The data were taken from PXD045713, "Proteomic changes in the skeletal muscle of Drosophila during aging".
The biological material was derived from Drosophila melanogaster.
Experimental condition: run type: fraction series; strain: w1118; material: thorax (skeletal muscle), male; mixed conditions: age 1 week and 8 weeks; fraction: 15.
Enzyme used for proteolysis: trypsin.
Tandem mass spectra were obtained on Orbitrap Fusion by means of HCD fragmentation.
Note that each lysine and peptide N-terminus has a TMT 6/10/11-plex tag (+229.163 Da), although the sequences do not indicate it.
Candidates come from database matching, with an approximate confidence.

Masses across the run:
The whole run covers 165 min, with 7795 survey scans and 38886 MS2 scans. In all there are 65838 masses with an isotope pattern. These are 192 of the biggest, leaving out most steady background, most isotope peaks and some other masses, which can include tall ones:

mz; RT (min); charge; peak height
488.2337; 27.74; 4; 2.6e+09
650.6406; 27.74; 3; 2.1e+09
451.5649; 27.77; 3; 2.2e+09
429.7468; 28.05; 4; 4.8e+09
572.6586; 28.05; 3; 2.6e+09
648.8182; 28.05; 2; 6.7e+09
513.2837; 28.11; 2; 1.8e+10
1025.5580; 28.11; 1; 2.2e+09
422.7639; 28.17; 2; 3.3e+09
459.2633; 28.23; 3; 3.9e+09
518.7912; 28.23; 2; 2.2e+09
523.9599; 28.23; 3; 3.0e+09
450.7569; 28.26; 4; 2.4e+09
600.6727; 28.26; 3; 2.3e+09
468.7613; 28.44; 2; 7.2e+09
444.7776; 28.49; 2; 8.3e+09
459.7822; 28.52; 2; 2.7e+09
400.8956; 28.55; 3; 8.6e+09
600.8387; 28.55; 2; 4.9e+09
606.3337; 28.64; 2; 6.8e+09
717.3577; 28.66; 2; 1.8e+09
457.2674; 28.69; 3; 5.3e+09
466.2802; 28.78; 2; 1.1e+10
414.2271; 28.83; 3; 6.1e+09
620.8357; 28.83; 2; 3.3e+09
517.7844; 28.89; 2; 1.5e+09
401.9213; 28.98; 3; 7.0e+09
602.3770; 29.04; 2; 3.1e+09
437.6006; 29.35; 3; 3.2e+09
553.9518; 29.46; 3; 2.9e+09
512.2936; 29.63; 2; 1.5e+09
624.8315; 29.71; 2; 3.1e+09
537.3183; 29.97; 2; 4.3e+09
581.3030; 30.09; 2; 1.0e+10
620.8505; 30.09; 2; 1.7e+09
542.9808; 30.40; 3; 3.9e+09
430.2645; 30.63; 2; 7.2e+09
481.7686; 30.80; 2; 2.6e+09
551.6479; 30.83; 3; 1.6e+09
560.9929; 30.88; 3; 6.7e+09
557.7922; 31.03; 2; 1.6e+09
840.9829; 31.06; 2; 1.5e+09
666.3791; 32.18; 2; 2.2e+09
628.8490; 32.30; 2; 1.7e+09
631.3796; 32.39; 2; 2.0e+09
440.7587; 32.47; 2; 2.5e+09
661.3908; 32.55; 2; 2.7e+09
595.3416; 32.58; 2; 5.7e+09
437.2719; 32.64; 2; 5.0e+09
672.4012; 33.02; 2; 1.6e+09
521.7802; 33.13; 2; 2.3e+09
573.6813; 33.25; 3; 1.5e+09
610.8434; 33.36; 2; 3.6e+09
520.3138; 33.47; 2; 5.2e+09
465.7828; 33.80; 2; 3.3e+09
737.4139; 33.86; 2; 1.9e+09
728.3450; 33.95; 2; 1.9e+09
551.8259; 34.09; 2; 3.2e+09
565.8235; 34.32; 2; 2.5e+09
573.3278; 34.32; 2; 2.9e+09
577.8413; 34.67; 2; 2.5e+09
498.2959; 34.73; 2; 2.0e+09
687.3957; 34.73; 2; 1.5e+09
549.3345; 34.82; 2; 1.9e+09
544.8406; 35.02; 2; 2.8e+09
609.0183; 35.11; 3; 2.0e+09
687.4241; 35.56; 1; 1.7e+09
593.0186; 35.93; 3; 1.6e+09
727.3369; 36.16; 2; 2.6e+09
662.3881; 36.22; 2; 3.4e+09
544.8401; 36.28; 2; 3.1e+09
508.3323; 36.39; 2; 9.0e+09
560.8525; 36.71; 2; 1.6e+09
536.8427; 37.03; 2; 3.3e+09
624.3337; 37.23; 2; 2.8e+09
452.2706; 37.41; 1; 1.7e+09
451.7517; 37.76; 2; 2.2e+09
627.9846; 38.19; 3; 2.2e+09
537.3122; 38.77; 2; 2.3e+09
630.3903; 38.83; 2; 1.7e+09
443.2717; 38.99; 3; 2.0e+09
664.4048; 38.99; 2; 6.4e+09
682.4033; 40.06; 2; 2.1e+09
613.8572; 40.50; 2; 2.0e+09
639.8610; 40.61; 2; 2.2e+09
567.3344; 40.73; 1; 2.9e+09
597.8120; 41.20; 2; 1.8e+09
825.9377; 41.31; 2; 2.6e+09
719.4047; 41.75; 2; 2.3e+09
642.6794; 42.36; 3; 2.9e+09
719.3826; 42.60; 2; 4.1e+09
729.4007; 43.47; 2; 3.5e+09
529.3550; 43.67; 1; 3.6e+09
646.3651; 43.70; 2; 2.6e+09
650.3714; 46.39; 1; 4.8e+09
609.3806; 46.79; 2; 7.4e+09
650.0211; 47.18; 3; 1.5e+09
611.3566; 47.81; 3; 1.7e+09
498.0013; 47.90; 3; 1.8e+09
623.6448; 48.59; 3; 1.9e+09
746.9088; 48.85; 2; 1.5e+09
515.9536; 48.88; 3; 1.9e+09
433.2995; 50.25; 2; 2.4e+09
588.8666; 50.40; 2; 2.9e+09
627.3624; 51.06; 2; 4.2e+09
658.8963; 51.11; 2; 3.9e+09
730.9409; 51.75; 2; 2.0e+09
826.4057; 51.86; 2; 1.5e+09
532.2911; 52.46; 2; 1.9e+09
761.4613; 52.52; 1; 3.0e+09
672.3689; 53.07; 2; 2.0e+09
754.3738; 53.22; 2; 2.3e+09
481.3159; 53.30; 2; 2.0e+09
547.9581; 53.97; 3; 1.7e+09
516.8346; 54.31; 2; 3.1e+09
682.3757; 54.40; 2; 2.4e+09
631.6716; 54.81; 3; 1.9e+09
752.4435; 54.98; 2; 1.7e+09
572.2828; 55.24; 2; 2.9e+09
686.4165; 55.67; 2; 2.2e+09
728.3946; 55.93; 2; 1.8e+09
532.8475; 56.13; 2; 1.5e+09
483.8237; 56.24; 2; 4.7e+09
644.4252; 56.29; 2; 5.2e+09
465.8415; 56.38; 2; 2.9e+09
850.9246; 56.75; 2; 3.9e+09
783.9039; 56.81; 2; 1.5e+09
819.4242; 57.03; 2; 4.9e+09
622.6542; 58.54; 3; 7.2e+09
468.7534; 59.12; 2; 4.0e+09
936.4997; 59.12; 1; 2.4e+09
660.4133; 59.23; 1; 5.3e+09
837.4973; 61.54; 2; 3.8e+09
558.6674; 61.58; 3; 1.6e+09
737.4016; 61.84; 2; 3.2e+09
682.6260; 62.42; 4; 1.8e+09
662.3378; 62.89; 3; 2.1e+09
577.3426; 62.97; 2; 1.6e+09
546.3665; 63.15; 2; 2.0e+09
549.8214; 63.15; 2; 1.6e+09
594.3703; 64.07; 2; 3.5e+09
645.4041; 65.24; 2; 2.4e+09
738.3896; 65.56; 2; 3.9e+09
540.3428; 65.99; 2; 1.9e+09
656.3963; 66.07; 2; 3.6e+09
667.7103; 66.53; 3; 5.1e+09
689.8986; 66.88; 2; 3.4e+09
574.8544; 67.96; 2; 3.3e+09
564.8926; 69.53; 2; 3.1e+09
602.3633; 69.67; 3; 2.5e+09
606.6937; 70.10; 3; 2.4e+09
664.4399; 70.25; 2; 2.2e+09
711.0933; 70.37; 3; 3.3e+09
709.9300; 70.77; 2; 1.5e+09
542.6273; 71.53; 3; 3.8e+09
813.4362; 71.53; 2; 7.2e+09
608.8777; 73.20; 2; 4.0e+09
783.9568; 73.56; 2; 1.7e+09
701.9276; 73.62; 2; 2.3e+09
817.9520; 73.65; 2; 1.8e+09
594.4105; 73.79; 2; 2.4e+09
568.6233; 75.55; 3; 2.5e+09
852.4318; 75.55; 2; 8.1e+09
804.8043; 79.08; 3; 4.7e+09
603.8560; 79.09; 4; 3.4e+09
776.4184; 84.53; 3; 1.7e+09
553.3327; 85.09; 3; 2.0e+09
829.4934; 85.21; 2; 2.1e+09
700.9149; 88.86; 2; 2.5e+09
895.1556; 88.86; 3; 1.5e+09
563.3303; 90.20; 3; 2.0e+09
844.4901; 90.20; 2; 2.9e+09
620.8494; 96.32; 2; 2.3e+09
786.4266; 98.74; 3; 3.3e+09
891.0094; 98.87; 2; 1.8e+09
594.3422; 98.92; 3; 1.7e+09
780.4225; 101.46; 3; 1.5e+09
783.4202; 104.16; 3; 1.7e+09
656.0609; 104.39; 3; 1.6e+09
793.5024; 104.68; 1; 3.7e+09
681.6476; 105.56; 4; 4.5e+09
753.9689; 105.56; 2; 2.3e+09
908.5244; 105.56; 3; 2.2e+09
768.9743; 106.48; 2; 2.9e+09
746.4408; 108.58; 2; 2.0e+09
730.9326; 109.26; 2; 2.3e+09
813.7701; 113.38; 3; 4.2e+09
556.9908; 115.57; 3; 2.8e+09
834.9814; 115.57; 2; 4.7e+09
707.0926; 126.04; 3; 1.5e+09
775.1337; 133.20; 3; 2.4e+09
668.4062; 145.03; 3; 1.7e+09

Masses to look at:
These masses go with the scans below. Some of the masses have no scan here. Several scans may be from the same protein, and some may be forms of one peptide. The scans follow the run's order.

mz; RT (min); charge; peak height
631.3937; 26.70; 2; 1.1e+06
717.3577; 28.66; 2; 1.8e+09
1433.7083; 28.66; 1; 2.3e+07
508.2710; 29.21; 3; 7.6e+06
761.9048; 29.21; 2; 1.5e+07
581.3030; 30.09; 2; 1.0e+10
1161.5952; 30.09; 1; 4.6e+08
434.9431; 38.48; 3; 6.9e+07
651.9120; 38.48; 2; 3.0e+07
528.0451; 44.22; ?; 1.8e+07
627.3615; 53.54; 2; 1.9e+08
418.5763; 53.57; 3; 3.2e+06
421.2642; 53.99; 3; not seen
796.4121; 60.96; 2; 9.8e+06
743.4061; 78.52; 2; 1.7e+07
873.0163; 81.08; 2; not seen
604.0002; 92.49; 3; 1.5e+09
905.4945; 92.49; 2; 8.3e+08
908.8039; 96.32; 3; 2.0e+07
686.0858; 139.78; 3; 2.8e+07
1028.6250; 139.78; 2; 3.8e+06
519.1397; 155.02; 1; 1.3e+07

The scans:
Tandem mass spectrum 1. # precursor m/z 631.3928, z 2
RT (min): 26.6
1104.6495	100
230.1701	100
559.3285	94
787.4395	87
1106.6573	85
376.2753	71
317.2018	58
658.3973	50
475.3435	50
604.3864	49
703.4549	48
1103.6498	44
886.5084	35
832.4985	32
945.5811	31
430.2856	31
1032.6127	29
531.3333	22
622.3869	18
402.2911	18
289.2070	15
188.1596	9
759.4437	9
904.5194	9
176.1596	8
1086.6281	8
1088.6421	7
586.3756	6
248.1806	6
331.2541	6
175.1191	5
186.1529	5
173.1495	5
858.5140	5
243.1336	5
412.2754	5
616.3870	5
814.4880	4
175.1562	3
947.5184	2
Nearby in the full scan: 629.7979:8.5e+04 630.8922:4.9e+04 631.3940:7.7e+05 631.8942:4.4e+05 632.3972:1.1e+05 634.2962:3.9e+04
Best hit: SLEVEVK
ID confidence: 99%
From: Paramyosin, long form (Prm, P35415)
Fragment matches: 230.1701: tag ion | 243.1336: int(LE) | 289.2070: a_1 | 317.2018: b_1 | 376.2753: y_1 | 402.2911: a_2 | 412.2754: b_2-H2O | 430.2856: b_2 | 475.3435: y_2 | 531.3333: a_3 | 559.3285: b_3 | 586.3756: y_3-H2O | 604.3864: y_3 | 622.3869: parent-H2O++ | 658.3973: b_4 | 703.4549: y_4 | 759.4437: a_5 | 787.4395: b_5 | 814.4880: y_5-H2O | 832.4985: y_5 | 858.5140: a_6 | 886.5084: b_6 | 945.5811: y_6

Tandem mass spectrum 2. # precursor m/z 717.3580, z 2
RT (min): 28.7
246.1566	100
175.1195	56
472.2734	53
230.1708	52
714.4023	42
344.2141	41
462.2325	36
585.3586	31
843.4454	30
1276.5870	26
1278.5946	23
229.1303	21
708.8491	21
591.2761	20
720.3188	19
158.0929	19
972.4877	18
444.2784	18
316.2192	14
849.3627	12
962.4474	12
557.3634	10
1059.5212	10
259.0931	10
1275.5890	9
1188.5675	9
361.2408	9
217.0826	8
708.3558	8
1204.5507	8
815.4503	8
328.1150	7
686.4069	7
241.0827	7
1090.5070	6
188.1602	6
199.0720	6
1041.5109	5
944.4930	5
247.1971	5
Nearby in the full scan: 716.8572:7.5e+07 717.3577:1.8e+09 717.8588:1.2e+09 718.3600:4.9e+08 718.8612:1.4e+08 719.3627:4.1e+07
Best hit: NQLEEESEAR
ID confidence: 99%
From: Paramyosin, long form (Prm, P35415)
Fragment matches: 158.0929: y_1-NH3 | 175.1195: y_1 | 199.0720: int(ES-H2O) | 217.0826: int(ES) | 229.1303: y_2-NH3 | 230.1708: tag ion | 241.0827: int(EE-H2O) | 246.1566: y_2 | 259.0931: int(EE) | 316.2192: a_1 | 344.2141: b_1 | 444.2784: a_2 | 462.2325: y_4 | 472.2734: b_2 | 557.3634: a_3 | 585.3586: b_3 | 591.2761: y_5 | 686.4069: a_4 | 708.3558: parent-H2O++ | 708.8491: parent-NH3++ | 714.4023: b_4 | 720.3188: y_6 | 815.4503: a_5 | 843.4454: b_5 | 849.3627: y_7 | 944.4930: a_6 | 962.4474: y_8 | 972.4877: b_6 | 1041.5109: b_7-H2O | 1059.5212: b_7 | 1090.5070: y_9 | 1188.5675: b_8

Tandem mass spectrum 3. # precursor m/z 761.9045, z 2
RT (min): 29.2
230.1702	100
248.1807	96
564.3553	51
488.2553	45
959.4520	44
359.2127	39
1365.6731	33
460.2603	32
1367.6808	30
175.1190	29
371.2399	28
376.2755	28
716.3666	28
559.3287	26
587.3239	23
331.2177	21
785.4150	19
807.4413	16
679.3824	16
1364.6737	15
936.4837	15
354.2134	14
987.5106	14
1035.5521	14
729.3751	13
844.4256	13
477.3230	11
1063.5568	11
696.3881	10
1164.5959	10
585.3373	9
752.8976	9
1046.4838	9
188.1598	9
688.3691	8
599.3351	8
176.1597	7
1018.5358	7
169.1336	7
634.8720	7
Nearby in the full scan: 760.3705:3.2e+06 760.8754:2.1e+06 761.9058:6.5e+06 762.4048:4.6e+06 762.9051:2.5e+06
Best hit: EEVEQDSTK
ID confidence: 99%
From: Protein wntless (wls, Q95ST2)
Fragment matches: 230.1702: tag ion | 331.2177: a_1 | 359.2127: b_1 | 376.2755: y_1 | 460.2603: a_2 | 477.3230: y_2 | 488.2553: b_2 | 559.3287: a_3 | 564.3553: y_3 | 587.3239: b_3 | 679.3824: y_4 | 688.3691: a_4 | 716.3666: b_4 | 752.8976: parent-H2O++ | 807.4413: y_5 | 844.4256: b_5 | 936.4837: y_6 | 959.4520: b_6 | 1035.5521: y_7 | 1046.4838: b_7 | 1164.5959: y_8

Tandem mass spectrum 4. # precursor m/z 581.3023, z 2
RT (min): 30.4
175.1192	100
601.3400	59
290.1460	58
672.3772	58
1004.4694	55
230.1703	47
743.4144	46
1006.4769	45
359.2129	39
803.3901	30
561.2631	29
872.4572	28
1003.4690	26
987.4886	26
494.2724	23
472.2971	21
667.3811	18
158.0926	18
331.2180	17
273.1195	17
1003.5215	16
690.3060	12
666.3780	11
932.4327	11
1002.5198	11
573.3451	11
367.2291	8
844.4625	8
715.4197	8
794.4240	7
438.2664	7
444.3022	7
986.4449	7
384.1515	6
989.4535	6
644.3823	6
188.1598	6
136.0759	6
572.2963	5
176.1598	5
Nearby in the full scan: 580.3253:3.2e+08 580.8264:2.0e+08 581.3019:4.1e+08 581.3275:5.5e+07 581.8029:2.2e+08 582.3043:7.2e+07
Best hit: ELEAAEDR
ID confidence: 99%
From: Paramyosin, long form (Prm, P35415)
Fragment matches: 158.0926: y_1-NH3 | 175.1192: y_1 | 230.1703: tag ion | 273.1195: y_2-NH3 | 290.1460: y_2 | 331.2180: a_1 | 359.2129: b_1 | 444.3022: a_2 | 472.2971: b_2 | 561.2631: y_5 | 572.2963: parent-H2O++ | 573.3451: a_3 | 601.3400: b_3 | 644.3823: a_4 | 672.3772: b_4 | 690.3060: y_6 | 715.4197: a_5 | 743.4144: b_5 | 803.3901: y_7 | 844.4625: a_6 | 872.4572: b_6 | 987.4886: b_7

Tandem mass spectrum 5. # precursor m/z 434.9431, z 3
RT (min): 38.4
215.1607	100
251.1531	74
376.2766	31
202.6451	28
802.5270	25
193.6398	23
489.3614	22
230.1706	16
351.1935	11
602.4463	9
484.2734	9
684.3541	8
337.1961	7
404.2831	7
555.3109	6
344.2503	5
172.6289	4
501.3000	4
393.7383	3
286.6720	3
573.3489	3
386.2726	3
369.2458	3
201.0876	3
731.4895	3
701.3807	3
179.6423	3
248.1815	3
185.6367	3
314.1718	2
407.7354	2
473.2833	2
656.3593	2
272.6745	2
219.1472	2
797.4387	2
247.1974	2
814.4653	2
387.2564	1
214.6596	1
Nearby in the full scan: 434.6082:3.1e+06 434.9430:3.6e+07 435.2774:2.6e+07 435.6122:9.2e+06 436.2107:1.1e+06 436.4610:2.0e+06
Best hit: RDAELLK
ID confidence: 99%
From: Paramyosin, long form (Prm, P35415)
Fragment matches: 193.6398: b_1++ | 201.0876: int(AE) | 230.1706: tag ion | 251.1531: b_2++ | 286.6720: b_3++ | 314.1718: int(AEL) | 351.1935: b_4++ | 376.2766: y_1 | 386.2726: b_1 | 407.7354: b_5++ | 484.2734: b_2-NH3 | 489.3614: y_2 | 501.3000: b_2 | 555.3109: b_3-NH3 | 602.4463: y_3 | 684.3541: b_4-NH3 | 701.3807: b_4 | 731.4895: y_4 | 797.4387: b_5-NH3 | 802.5270: y_5 | 814.4653: b_5

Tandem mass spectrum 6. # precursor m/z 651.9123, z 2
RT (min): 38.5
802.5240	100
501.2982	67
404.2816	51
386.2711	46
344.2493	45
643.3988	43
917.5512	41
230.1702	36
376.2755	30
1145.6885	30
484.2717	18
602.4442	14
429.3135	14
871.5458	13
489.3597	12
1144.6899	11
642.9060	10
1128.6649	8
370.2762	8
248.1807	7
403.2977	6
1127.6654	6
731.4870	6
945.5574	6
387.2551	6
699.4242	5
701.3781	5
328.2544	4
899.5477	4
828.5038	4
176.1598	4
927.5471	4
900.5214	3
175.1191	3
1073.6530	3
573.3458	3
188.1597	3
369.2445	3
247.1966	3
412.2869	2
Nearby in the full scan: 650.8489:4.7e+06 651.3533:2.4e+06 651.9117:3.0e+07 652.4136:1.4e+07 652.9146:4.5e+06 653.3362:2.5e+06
Same neutral mass as scan 5, in a different charge state and at about the same time. Shared peaks include that scan's b_1, b_2, b_4, y_1, y_2, y_3, y_4 and y_5.
Best hit: RDAELLK
ID confidence: 99%
From: Paramyosin, long form (Prm, P35415)
Fragment matches: 230.1702: tag ion | 376.2755: y_1 | 386.2711: b_1 | 484.2717: b_2-NH3 | 489.3597: y_2 | 501.2982: b_2 | 602.4442: y_3 | 642.9060: parent-H2O++ | 643.3988: parent-NH3++ | 701.3781: b_4 | 731.4870: y_4 | 802.5240: y_5 | 899.5477: y_6-H2O | 900.5214: y_6-NH3 | 917.5512: y_6 | 927.5471: b_6

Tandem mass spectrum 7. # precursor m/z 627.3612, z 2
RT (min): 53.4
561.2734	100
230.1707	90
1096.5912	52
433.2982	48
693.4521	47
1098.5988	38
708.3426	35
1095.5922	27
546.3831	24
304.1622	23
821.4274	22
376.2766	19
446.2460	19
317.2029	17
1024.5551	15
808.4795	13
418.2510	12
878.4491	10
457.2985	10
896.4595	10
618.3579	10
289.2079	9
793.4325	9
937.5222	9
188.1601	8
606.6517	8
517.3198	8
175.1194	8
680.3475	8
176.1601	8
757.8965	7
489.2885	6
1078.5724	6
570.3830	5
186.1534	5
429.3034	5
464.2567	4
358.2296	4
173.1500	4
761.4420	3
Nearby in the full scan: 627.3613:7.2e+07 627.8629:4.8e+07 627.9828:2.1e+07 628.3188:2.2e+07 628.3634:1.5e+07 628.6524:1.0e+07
Best hit: SEDFLGK
ID confidence: 99%
From: AT19154p (Scox, Q9VMX4)
Fragment matches: 230.1707: tag ion | 289.2079: a_1 | 317.2029: b_1 | 376.2766: y_1 | 418.2510: a_2 | 433.2982: y_2 | 446.2460: b_2 | 546.3831: y_3 | 561.2734: b_3 | 618.3579: parent-H2O++ | 680.3475: a_4 | 693.4521: y_4 | 708.3426: b_4 | 793.4325: a_5 | 808.4795: y_5 | 821.4274: b_5 | 878.4491: b_6 | 937.5222: y_6

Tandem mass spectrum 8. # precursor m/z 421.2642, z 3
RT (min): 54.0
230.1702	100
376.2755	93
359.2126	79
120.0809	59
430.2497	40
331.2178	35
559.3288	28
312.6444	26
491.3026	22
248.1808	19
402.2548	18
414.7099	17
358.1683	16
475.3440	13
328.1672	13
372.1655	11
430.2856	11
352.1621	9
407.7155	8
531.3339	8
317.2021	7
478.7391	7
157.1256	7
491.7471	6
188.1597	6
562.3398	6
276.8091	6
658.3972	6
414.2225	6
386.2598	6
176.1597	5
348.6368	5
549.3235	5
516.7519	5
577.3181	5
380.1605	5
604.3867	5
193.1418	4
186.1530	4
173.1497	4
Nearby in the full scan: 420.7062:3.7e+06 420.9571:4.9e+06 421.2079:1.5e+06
The same neutral mass as scan 1, at another charge, but 27 min later. Recurring here: that scan's b_1, b_2, b_3, b_4, y_1, y_2 and y_3.
Best hit: SLEVEVK
ID confidence: 98%
From: Paramyosin, long form (Prm, P35415)
Fragment matches: 230.1702: tag ion | 317.2021: b_1 | 376.2755: y_1 | 430.2856: b_2 | 475.3440: y_2 | 531.3339: a_3 | 559.3288: b_3 | 604.3867: y_3 | 658.3972: b_4

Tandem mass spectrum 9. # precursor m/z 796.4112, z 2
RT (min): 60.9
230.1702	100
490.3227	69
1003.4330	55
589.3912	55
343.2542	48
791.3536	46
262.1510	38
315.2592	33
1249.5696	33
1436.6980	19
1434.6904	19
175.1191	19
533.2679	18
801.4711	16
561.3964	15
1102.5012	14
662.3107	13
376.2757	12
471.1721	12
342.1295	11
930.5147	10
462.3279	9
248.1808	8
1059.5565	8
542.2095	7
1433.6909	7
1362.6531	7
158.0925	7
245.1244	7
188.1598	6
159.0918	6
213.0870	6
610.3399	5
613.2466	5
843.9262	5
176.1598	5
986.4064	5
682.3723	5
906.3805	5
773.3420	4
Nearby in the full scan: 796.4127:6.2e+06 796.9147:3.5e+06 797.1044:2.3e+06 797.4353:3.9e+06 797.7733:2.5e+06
Best hit: IFVPDEEAAESR
ID confidence: 99%
From: Uncharacterized protein, isoform A (Dmel\CG13627, Q9VC50)
Fragment matches: 158.0925: y_1-NH3 | 175.1191: y_1 | 213.0870: int(PD) | 230.1702: tag ion | 245.1244: y_2-NH3 | 262.1510: y_2 | 315.2592: a_1 | 342.1295: int(PDE) | 343.2542: b_1 | 462.3279: a_2 | 471.1721: int(PDEE) | 490.3227: b_2 | 533.2679: y_5 | 542.2095: int(PDEEA) | 561.3964: a_3 | 589.3912: b_3 | 613.2466: int(PDEEAA) | 662.3107: y_6 | 773.3420: y_7-H2O | 791.3536: y_7 | 801.4711: b_5 | 906.3805: y_8 | 930.5147: b_6 | 986.4064: y_9-NH3 | 1003.4330: y_9 | 1059.5565: b_7 | 1102.5012: y_10 | 1249.5696: y_11

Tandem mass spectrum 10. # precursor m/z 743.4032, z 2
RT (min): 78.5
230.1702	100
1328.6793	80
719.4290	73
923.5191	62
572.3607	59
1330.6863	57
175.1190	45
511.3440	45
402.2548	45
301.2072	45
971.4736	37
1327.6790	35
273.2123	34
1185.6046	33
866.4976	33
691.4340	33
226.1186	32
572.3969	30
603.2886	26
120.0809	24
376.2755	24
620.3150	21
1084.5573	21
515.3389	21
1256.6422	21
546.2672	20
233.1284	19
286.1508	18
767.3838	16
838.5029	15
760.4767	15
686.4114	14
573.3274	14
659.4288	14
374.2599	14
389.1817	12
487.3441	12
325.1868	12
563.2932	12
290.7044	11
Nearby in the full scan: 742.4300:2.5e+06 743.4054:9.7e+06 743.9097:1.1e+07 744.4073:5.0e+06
Best hit: ATLGFFGPYQR
ID confidence: 99%
From: Dihydropyrimidine dehydrogenase [NADP(+)] (su(r), Q4TWT4)
Fragment matches: 120.0809: F immonium | 175.1190: y_1 | 230.1702: tag ion | 273.2123: a_1 | 286.1508: y_2-NH3 | 301.2072: b_1 | 374.2599: a_2 | 389.1817: int(PYQ) | 402.2548: b_2 | 487.3441: a_3 | 515.3389: b_3 | 546.2672: y_4-NH3 | 563.2932: y_4 | 572.3607: b_4 | 603.2886: y_5-NH3 | 620.3150: y_5 | 691.4340: a_5 | 719.4290: b_5 | 767.3838: y_6 | 838.5029: a_6 | 866.4976: b_6 | 923.5191: b_7 | 971.4736: y_8 | 1084.5573: y_9 | 1185.6046: y_10

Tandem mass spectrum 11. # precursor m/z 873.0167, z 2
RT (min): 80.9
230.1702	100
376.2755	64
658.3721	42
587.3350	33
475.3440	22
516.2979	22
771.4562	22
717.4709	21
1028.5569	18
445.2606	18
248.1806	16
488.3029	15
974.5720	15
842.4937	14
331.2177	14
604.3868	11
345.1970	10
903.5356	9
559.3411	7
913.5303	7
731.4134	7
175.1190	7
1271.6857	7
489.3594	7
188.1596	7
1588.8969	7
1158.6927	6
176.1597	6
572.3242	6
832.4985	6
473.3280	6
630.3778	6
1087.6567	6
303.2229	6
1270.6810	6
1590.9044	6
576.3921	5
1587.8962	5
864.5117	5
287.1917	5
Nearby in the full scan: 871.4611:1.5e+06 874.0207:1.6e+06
Best hit: TNAAAIAADLEVK
ID confidence: 99%
From: Myomesin and myosin binding protein (MnM, Q9VZT8)
Fragment matches: 230.1702: tag ion | 303.2229: a_1 | 331.2177: b_1 | 376.2755: y_1 | 445.2606: b_2 | 475.3440: y_2 | 488.3029: a_3 | 516.2979: b_3 | 559.3411: a_4 | 587.3350: b_4 | 604.3868: y_3 | 630.3778: a_5 | 658.3721: b_5 | 717.4709: y_4 | 771.4562: b_6 | 832.4985: y_5 | 842.4937: b_7 | 903.5356: y_6 | 913.5303: b_8 | 974.5720: y_7 | 1028.5569: b_9 | 1087.6567: y_8 | 1158.6927: y_9 | 1270.6810: b_11 | 1271.6857: b_11 isotope

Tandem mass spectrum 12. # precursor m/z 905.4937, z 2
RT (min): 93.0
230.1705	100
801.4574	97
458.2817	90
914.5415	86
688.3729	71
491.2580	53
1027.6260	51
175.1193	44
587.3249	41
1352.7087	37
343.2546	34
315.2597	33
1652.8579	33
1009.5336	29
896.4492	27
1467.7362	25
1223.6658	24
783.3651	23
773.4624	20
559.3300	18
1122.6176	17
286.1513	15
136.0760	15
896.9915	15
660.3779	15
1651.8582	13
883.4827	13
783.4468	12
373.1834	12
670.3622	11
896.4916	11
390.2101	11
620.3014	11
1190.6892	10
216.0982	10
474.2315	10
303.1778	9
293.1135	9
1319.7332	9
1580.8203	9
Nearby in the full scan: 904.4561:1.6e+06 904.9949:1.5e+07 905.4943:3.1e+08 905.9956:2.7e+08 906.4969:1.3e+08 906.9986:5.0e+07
Best hit: LDETIILYETSQR
ID confidence: 99%
From: Paramyosin, long form (Prm, P35415)
Fragment matches: 136.0760: Y immonium | 175.1193: y_1 | 216.0982: int(SQ) | 230.1705: tag ion | 286.1513: y_2-NH3 | 293.1135: int(YE) | 303.1778: y_2 | 315.2597: a_1 | 343.2546: b_1 | 373.1834: y_3-NH3 | 390.2101: y_3 | 458.2817: b_2 | 474.2315: y_4-NH3 | 491.2580: y_4 | 559.3300: a_3 | 587.3249: b_3 | 620.3014: y_5 | 660.3779: a_4 | 670.3622: b_4-H2O | 688.3729: b_4 | 773.4624: a_5 | 783.3651: y_6 | 783.4468: b_5-H2O | 801.4574: b_5 | 896.4492: y_7 | 896.4916: parent-H2O++ | 896.9915: parent-H2O++ isotope | 914.5415: b_6 | 1009.5336: y_8 | 1027.6260: b_7 | 1122.6176: y_9 | 1190.6892: b_8 | 1223.6658: y_10 | 1319.7332: b_9 | 1352.7087: y_11 | 1467.7362: y_12

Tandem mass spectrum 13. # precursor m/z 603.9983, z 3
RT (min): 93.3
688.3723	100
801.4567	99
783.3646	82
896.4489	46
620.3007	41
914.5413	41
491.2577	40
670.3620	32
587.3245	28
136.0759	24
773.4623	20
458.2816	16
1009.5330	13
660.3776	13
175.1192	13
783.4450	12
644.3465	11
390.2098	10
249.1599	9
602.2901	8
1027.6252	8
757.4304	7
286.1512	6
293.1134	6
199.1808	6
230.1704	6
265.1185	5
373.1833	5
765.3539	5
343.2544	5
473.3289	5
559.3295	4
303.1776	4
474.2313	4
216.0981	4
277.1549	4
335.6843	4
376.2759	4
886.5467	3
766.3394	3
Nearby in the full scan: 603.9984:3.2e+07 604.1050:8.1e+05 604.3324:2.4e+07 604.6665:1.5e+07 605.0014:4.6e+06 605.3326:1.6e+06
The same neutral mass as scan 12, in a different charge state and at about the same time. The peaks in common include scan 12's y_1, y_2, y_3, y_4, y_5, y_6, y_7 and y_8.
Best hit: LDETIILYETSQR
ID confidence: 99%
From: Paramyosin, long form (Prm, P35415)
Fragment matches: 136.0759: Y immonium | 175.1192: y_1 | 216.0981: int(SQ) | 230.1704: tag ion | 249.1599: int(LY-CO) | 265.1185: int(YE-CO) | 277.1549: int(LY) | 286.1512: y_2-NH3 | 293.1134: int(YE) | 303.1776: y_2 | 343.2544: b_1 | 373.1833: y_3-NH3 | 390.2098: y_3 | 458.2816: b_2 | 474.2313: y_4-NH3 | 491.2577: y_4 | 559.3295: a_3 | 587.3245: b_3 | 602.2901: y_5-H2O | 620.3007: y_5 | 660.3776: a_4 | 670.3620: b_4-H2O | 688.3723: b_4 | 765.3539: y_6-H2O | 766.3394: y_6-NH3 | 773.4623: a_5 | 783.3646: y_6 | 783.4450: b_5-H2O | 801.4567: b_5 | 886.5467: a_6 | 896.4489: y_7 | 914.5413: b_6 | 1009.5330: y_8 | 1027.6252: b_7

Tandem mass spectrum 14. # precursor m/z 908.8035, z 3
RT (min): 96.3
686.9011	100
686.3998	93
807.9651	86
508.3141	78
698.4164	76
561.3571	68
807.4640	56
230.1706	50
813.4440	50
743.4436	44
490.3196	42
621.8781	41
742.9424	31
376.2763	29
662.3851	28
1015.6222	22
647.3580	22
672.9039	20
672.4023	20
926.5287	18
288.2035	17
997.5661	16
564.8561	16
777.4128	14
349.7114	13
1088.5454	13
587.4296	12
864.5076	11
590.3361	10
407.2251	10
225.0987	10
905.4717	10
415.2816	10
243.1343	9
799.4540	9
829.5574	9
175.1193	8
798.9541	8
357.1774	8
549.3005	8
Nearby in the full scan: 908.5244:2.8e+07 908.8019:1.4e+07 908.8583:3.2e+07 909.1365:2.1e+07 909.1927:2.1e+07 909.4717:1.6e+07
Best hit: ATSTGPGTADVNIEYIQDLSSLSR
ID confidence: 90%
From: Paramyosin, long form (Prm, P35415)
Fragment matches: 175.1193: y_1 | 230.1706: tag ion | 549.3005: y_5 | 590.3361: b_4 | 647.3580: b_5 | 662.3851: y_6 | 777.4128: y_7 | 905.4717: y_8 | 1088.5454: b_10

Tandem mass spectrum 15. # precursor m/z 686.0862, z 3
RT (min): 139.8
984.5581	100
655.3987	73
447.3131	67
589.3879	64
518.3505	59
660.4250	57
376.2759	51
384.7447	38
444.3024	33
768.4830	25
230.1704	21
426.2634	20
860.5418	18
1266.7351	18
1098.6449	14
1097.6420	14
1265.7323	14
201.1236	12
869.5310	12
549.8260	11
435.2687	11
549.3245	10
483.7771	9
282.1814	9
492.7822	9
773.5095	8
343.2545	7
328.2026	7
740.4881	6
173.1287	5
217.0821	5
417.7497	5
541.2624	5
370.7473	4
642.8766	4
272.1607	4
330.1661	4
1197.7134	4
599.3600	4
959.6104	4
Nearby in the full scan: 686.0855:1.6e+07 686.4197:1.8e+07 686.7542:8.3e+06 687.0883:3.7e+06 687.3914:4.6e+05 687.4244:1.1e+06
Best hit: LTPNITDIVSIAAAAK
ID confidence: 99%
From: Dihydropyrimidine dehydrogenase [NADP(+)] (su(r), Q4TWT4)
Fragment matches: 173.1287: int(SI-CO) | 201.1236: int(SI) | 217.0821: int(TD) | 230.1704: tag ion | 272.1607: int(SIA) | 330.1661: int(ITD) | 343.2545: b_1 | 376.2759: y_1 | 444.3024: b_2 | 447.3131: y_2 | 518.3505: y_3 | 541.2624: int(PNITD) | 589.3879: y_4 | 655.3987: b_4 | 660.4250: y_5 | 740.4881: a_5 | 768.4830: b_5 | 773.5095: y_6 | 860.5418: y_7 | 869.5310: b_6 | 959.6104: y_8 | 984.5581: b_7 | 1097.6420: b_8 | 1098.6449: b_8 isotope | 1265.7323: b_10-H2O | 1266.7351: b_10-H2O isotope

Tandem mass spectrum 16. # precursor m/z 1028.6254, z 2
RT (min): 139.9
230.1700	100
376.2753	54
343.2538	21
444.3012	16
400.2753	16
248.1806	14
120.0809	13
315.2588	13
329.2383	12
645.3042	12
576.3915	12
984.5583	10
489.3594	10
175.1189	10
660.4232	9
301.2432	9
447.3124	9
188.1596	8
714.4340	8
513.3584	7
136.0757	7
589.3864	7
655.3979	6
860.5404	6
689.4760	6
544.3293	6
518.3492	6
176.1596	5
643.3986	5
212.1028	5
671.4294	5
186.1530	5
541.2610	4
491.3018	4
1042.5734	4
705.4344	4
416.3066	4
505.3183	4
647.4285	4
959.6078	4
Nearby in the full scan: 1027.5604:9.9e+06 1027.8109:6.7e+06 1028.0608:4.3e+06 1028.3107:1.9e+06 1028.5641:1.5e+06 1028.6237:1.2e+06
The same neutral mass as scan 15, at another charge and at about the same time. Recurring here: scan 15's b_7, y_1, y_2, y_3, y_4, y_5, y_7 and y_8.
Best hit: LTPNITDIVSIAAAAK
ID confidence: 99%
From: Dihydropyrimidine dehydrogenase [NADP(+)] (su(r), Q4TWT4)
Fragment matches: 230.1700: tag ion | 315.2588: a_1 | 343.2538: b_1 | 376.2753: y_1 | 416.3066: a_2 | 444.3012: b_2 | 447.3124: y_2 | 513.3584: a_3 | 518.3492: y_3 | 541.2610: int(PNITD) | 589.3864: y_4 | 643.3986: y_5-NH3 | 655.3979: b_4 | 660.4232: y_5 | 860.5404: y_7 | 959.6078: y_8 | 984.5583: b_7

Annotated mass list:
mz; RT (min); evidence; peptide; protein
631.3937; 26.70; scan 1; SLEVEVK; Prm
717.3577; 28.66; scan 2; NQLEEESEAR; Prm
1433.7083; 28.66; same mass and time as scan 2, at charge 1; NQLEEESEAR; Prm
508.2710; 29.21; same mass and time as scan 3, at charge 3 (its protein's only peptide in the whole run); EEVEQDSTK; wls (rests on one peptide)
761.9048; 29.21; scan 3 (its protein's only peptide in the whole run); EEVEQDSTK; wls (rests on one peptide)
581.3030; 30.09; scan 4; ELEAAEDR; Prm
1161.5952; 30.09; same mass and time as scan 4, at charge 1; ELEAAEDR; Prm
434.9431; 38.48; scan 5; RDAELLK; Prm
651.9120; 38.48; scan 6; RDAELLK; Prm
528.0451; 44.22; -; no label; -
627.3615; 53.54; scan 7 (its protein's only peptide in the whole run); SEDFLGK; Scox (rests on one peptide)
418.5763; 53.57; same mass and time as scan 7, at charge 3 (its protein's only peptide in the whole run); SEDFLGK; Scox (rests on one peptide)
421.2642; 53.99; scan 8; SLEVEVK; Prm
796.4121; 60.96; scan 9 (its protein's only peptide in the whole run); IFVPDEEAAESR; Uncharacterized protein, isoform A (Q9VC50) (rests on one peptide)
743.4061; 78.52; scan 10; ATLGFFGPYQR; su(r)
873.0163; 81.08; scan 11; TNAAAIAADLEVK; MnM
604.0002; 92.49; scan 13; LDETIILYETSQR; Prm
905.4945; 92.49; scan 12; LDETIILYETSQR; Prm
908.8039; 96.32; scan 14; ATSTGPGTADVNIEYIQDLSSLSR; Prm
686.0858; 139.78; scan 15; LTPNITDIVSIAAAAK; su(r)
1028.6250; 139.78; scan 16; LTPNITDIVSIAAAAK; su(r)
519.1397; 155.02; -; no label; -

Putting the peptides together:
- Scans 1, 2, 4, 5, 6, 8, 12, 13 and 14: 6 peptides of Paramyosin, long form (Prm, P35415). These scans cover residues 16-39, 96-102, 274-283, 389-401, 715-721 and 832-839 of its 879 residues.
- Scans 10, 15 and 16: 2 peptides of Dihydropyrimidine dehydrogenase [NADP(+)] (su(r), Q4TWT4). These scans cover residues 705-720 and 872-882 of its 1031 residues.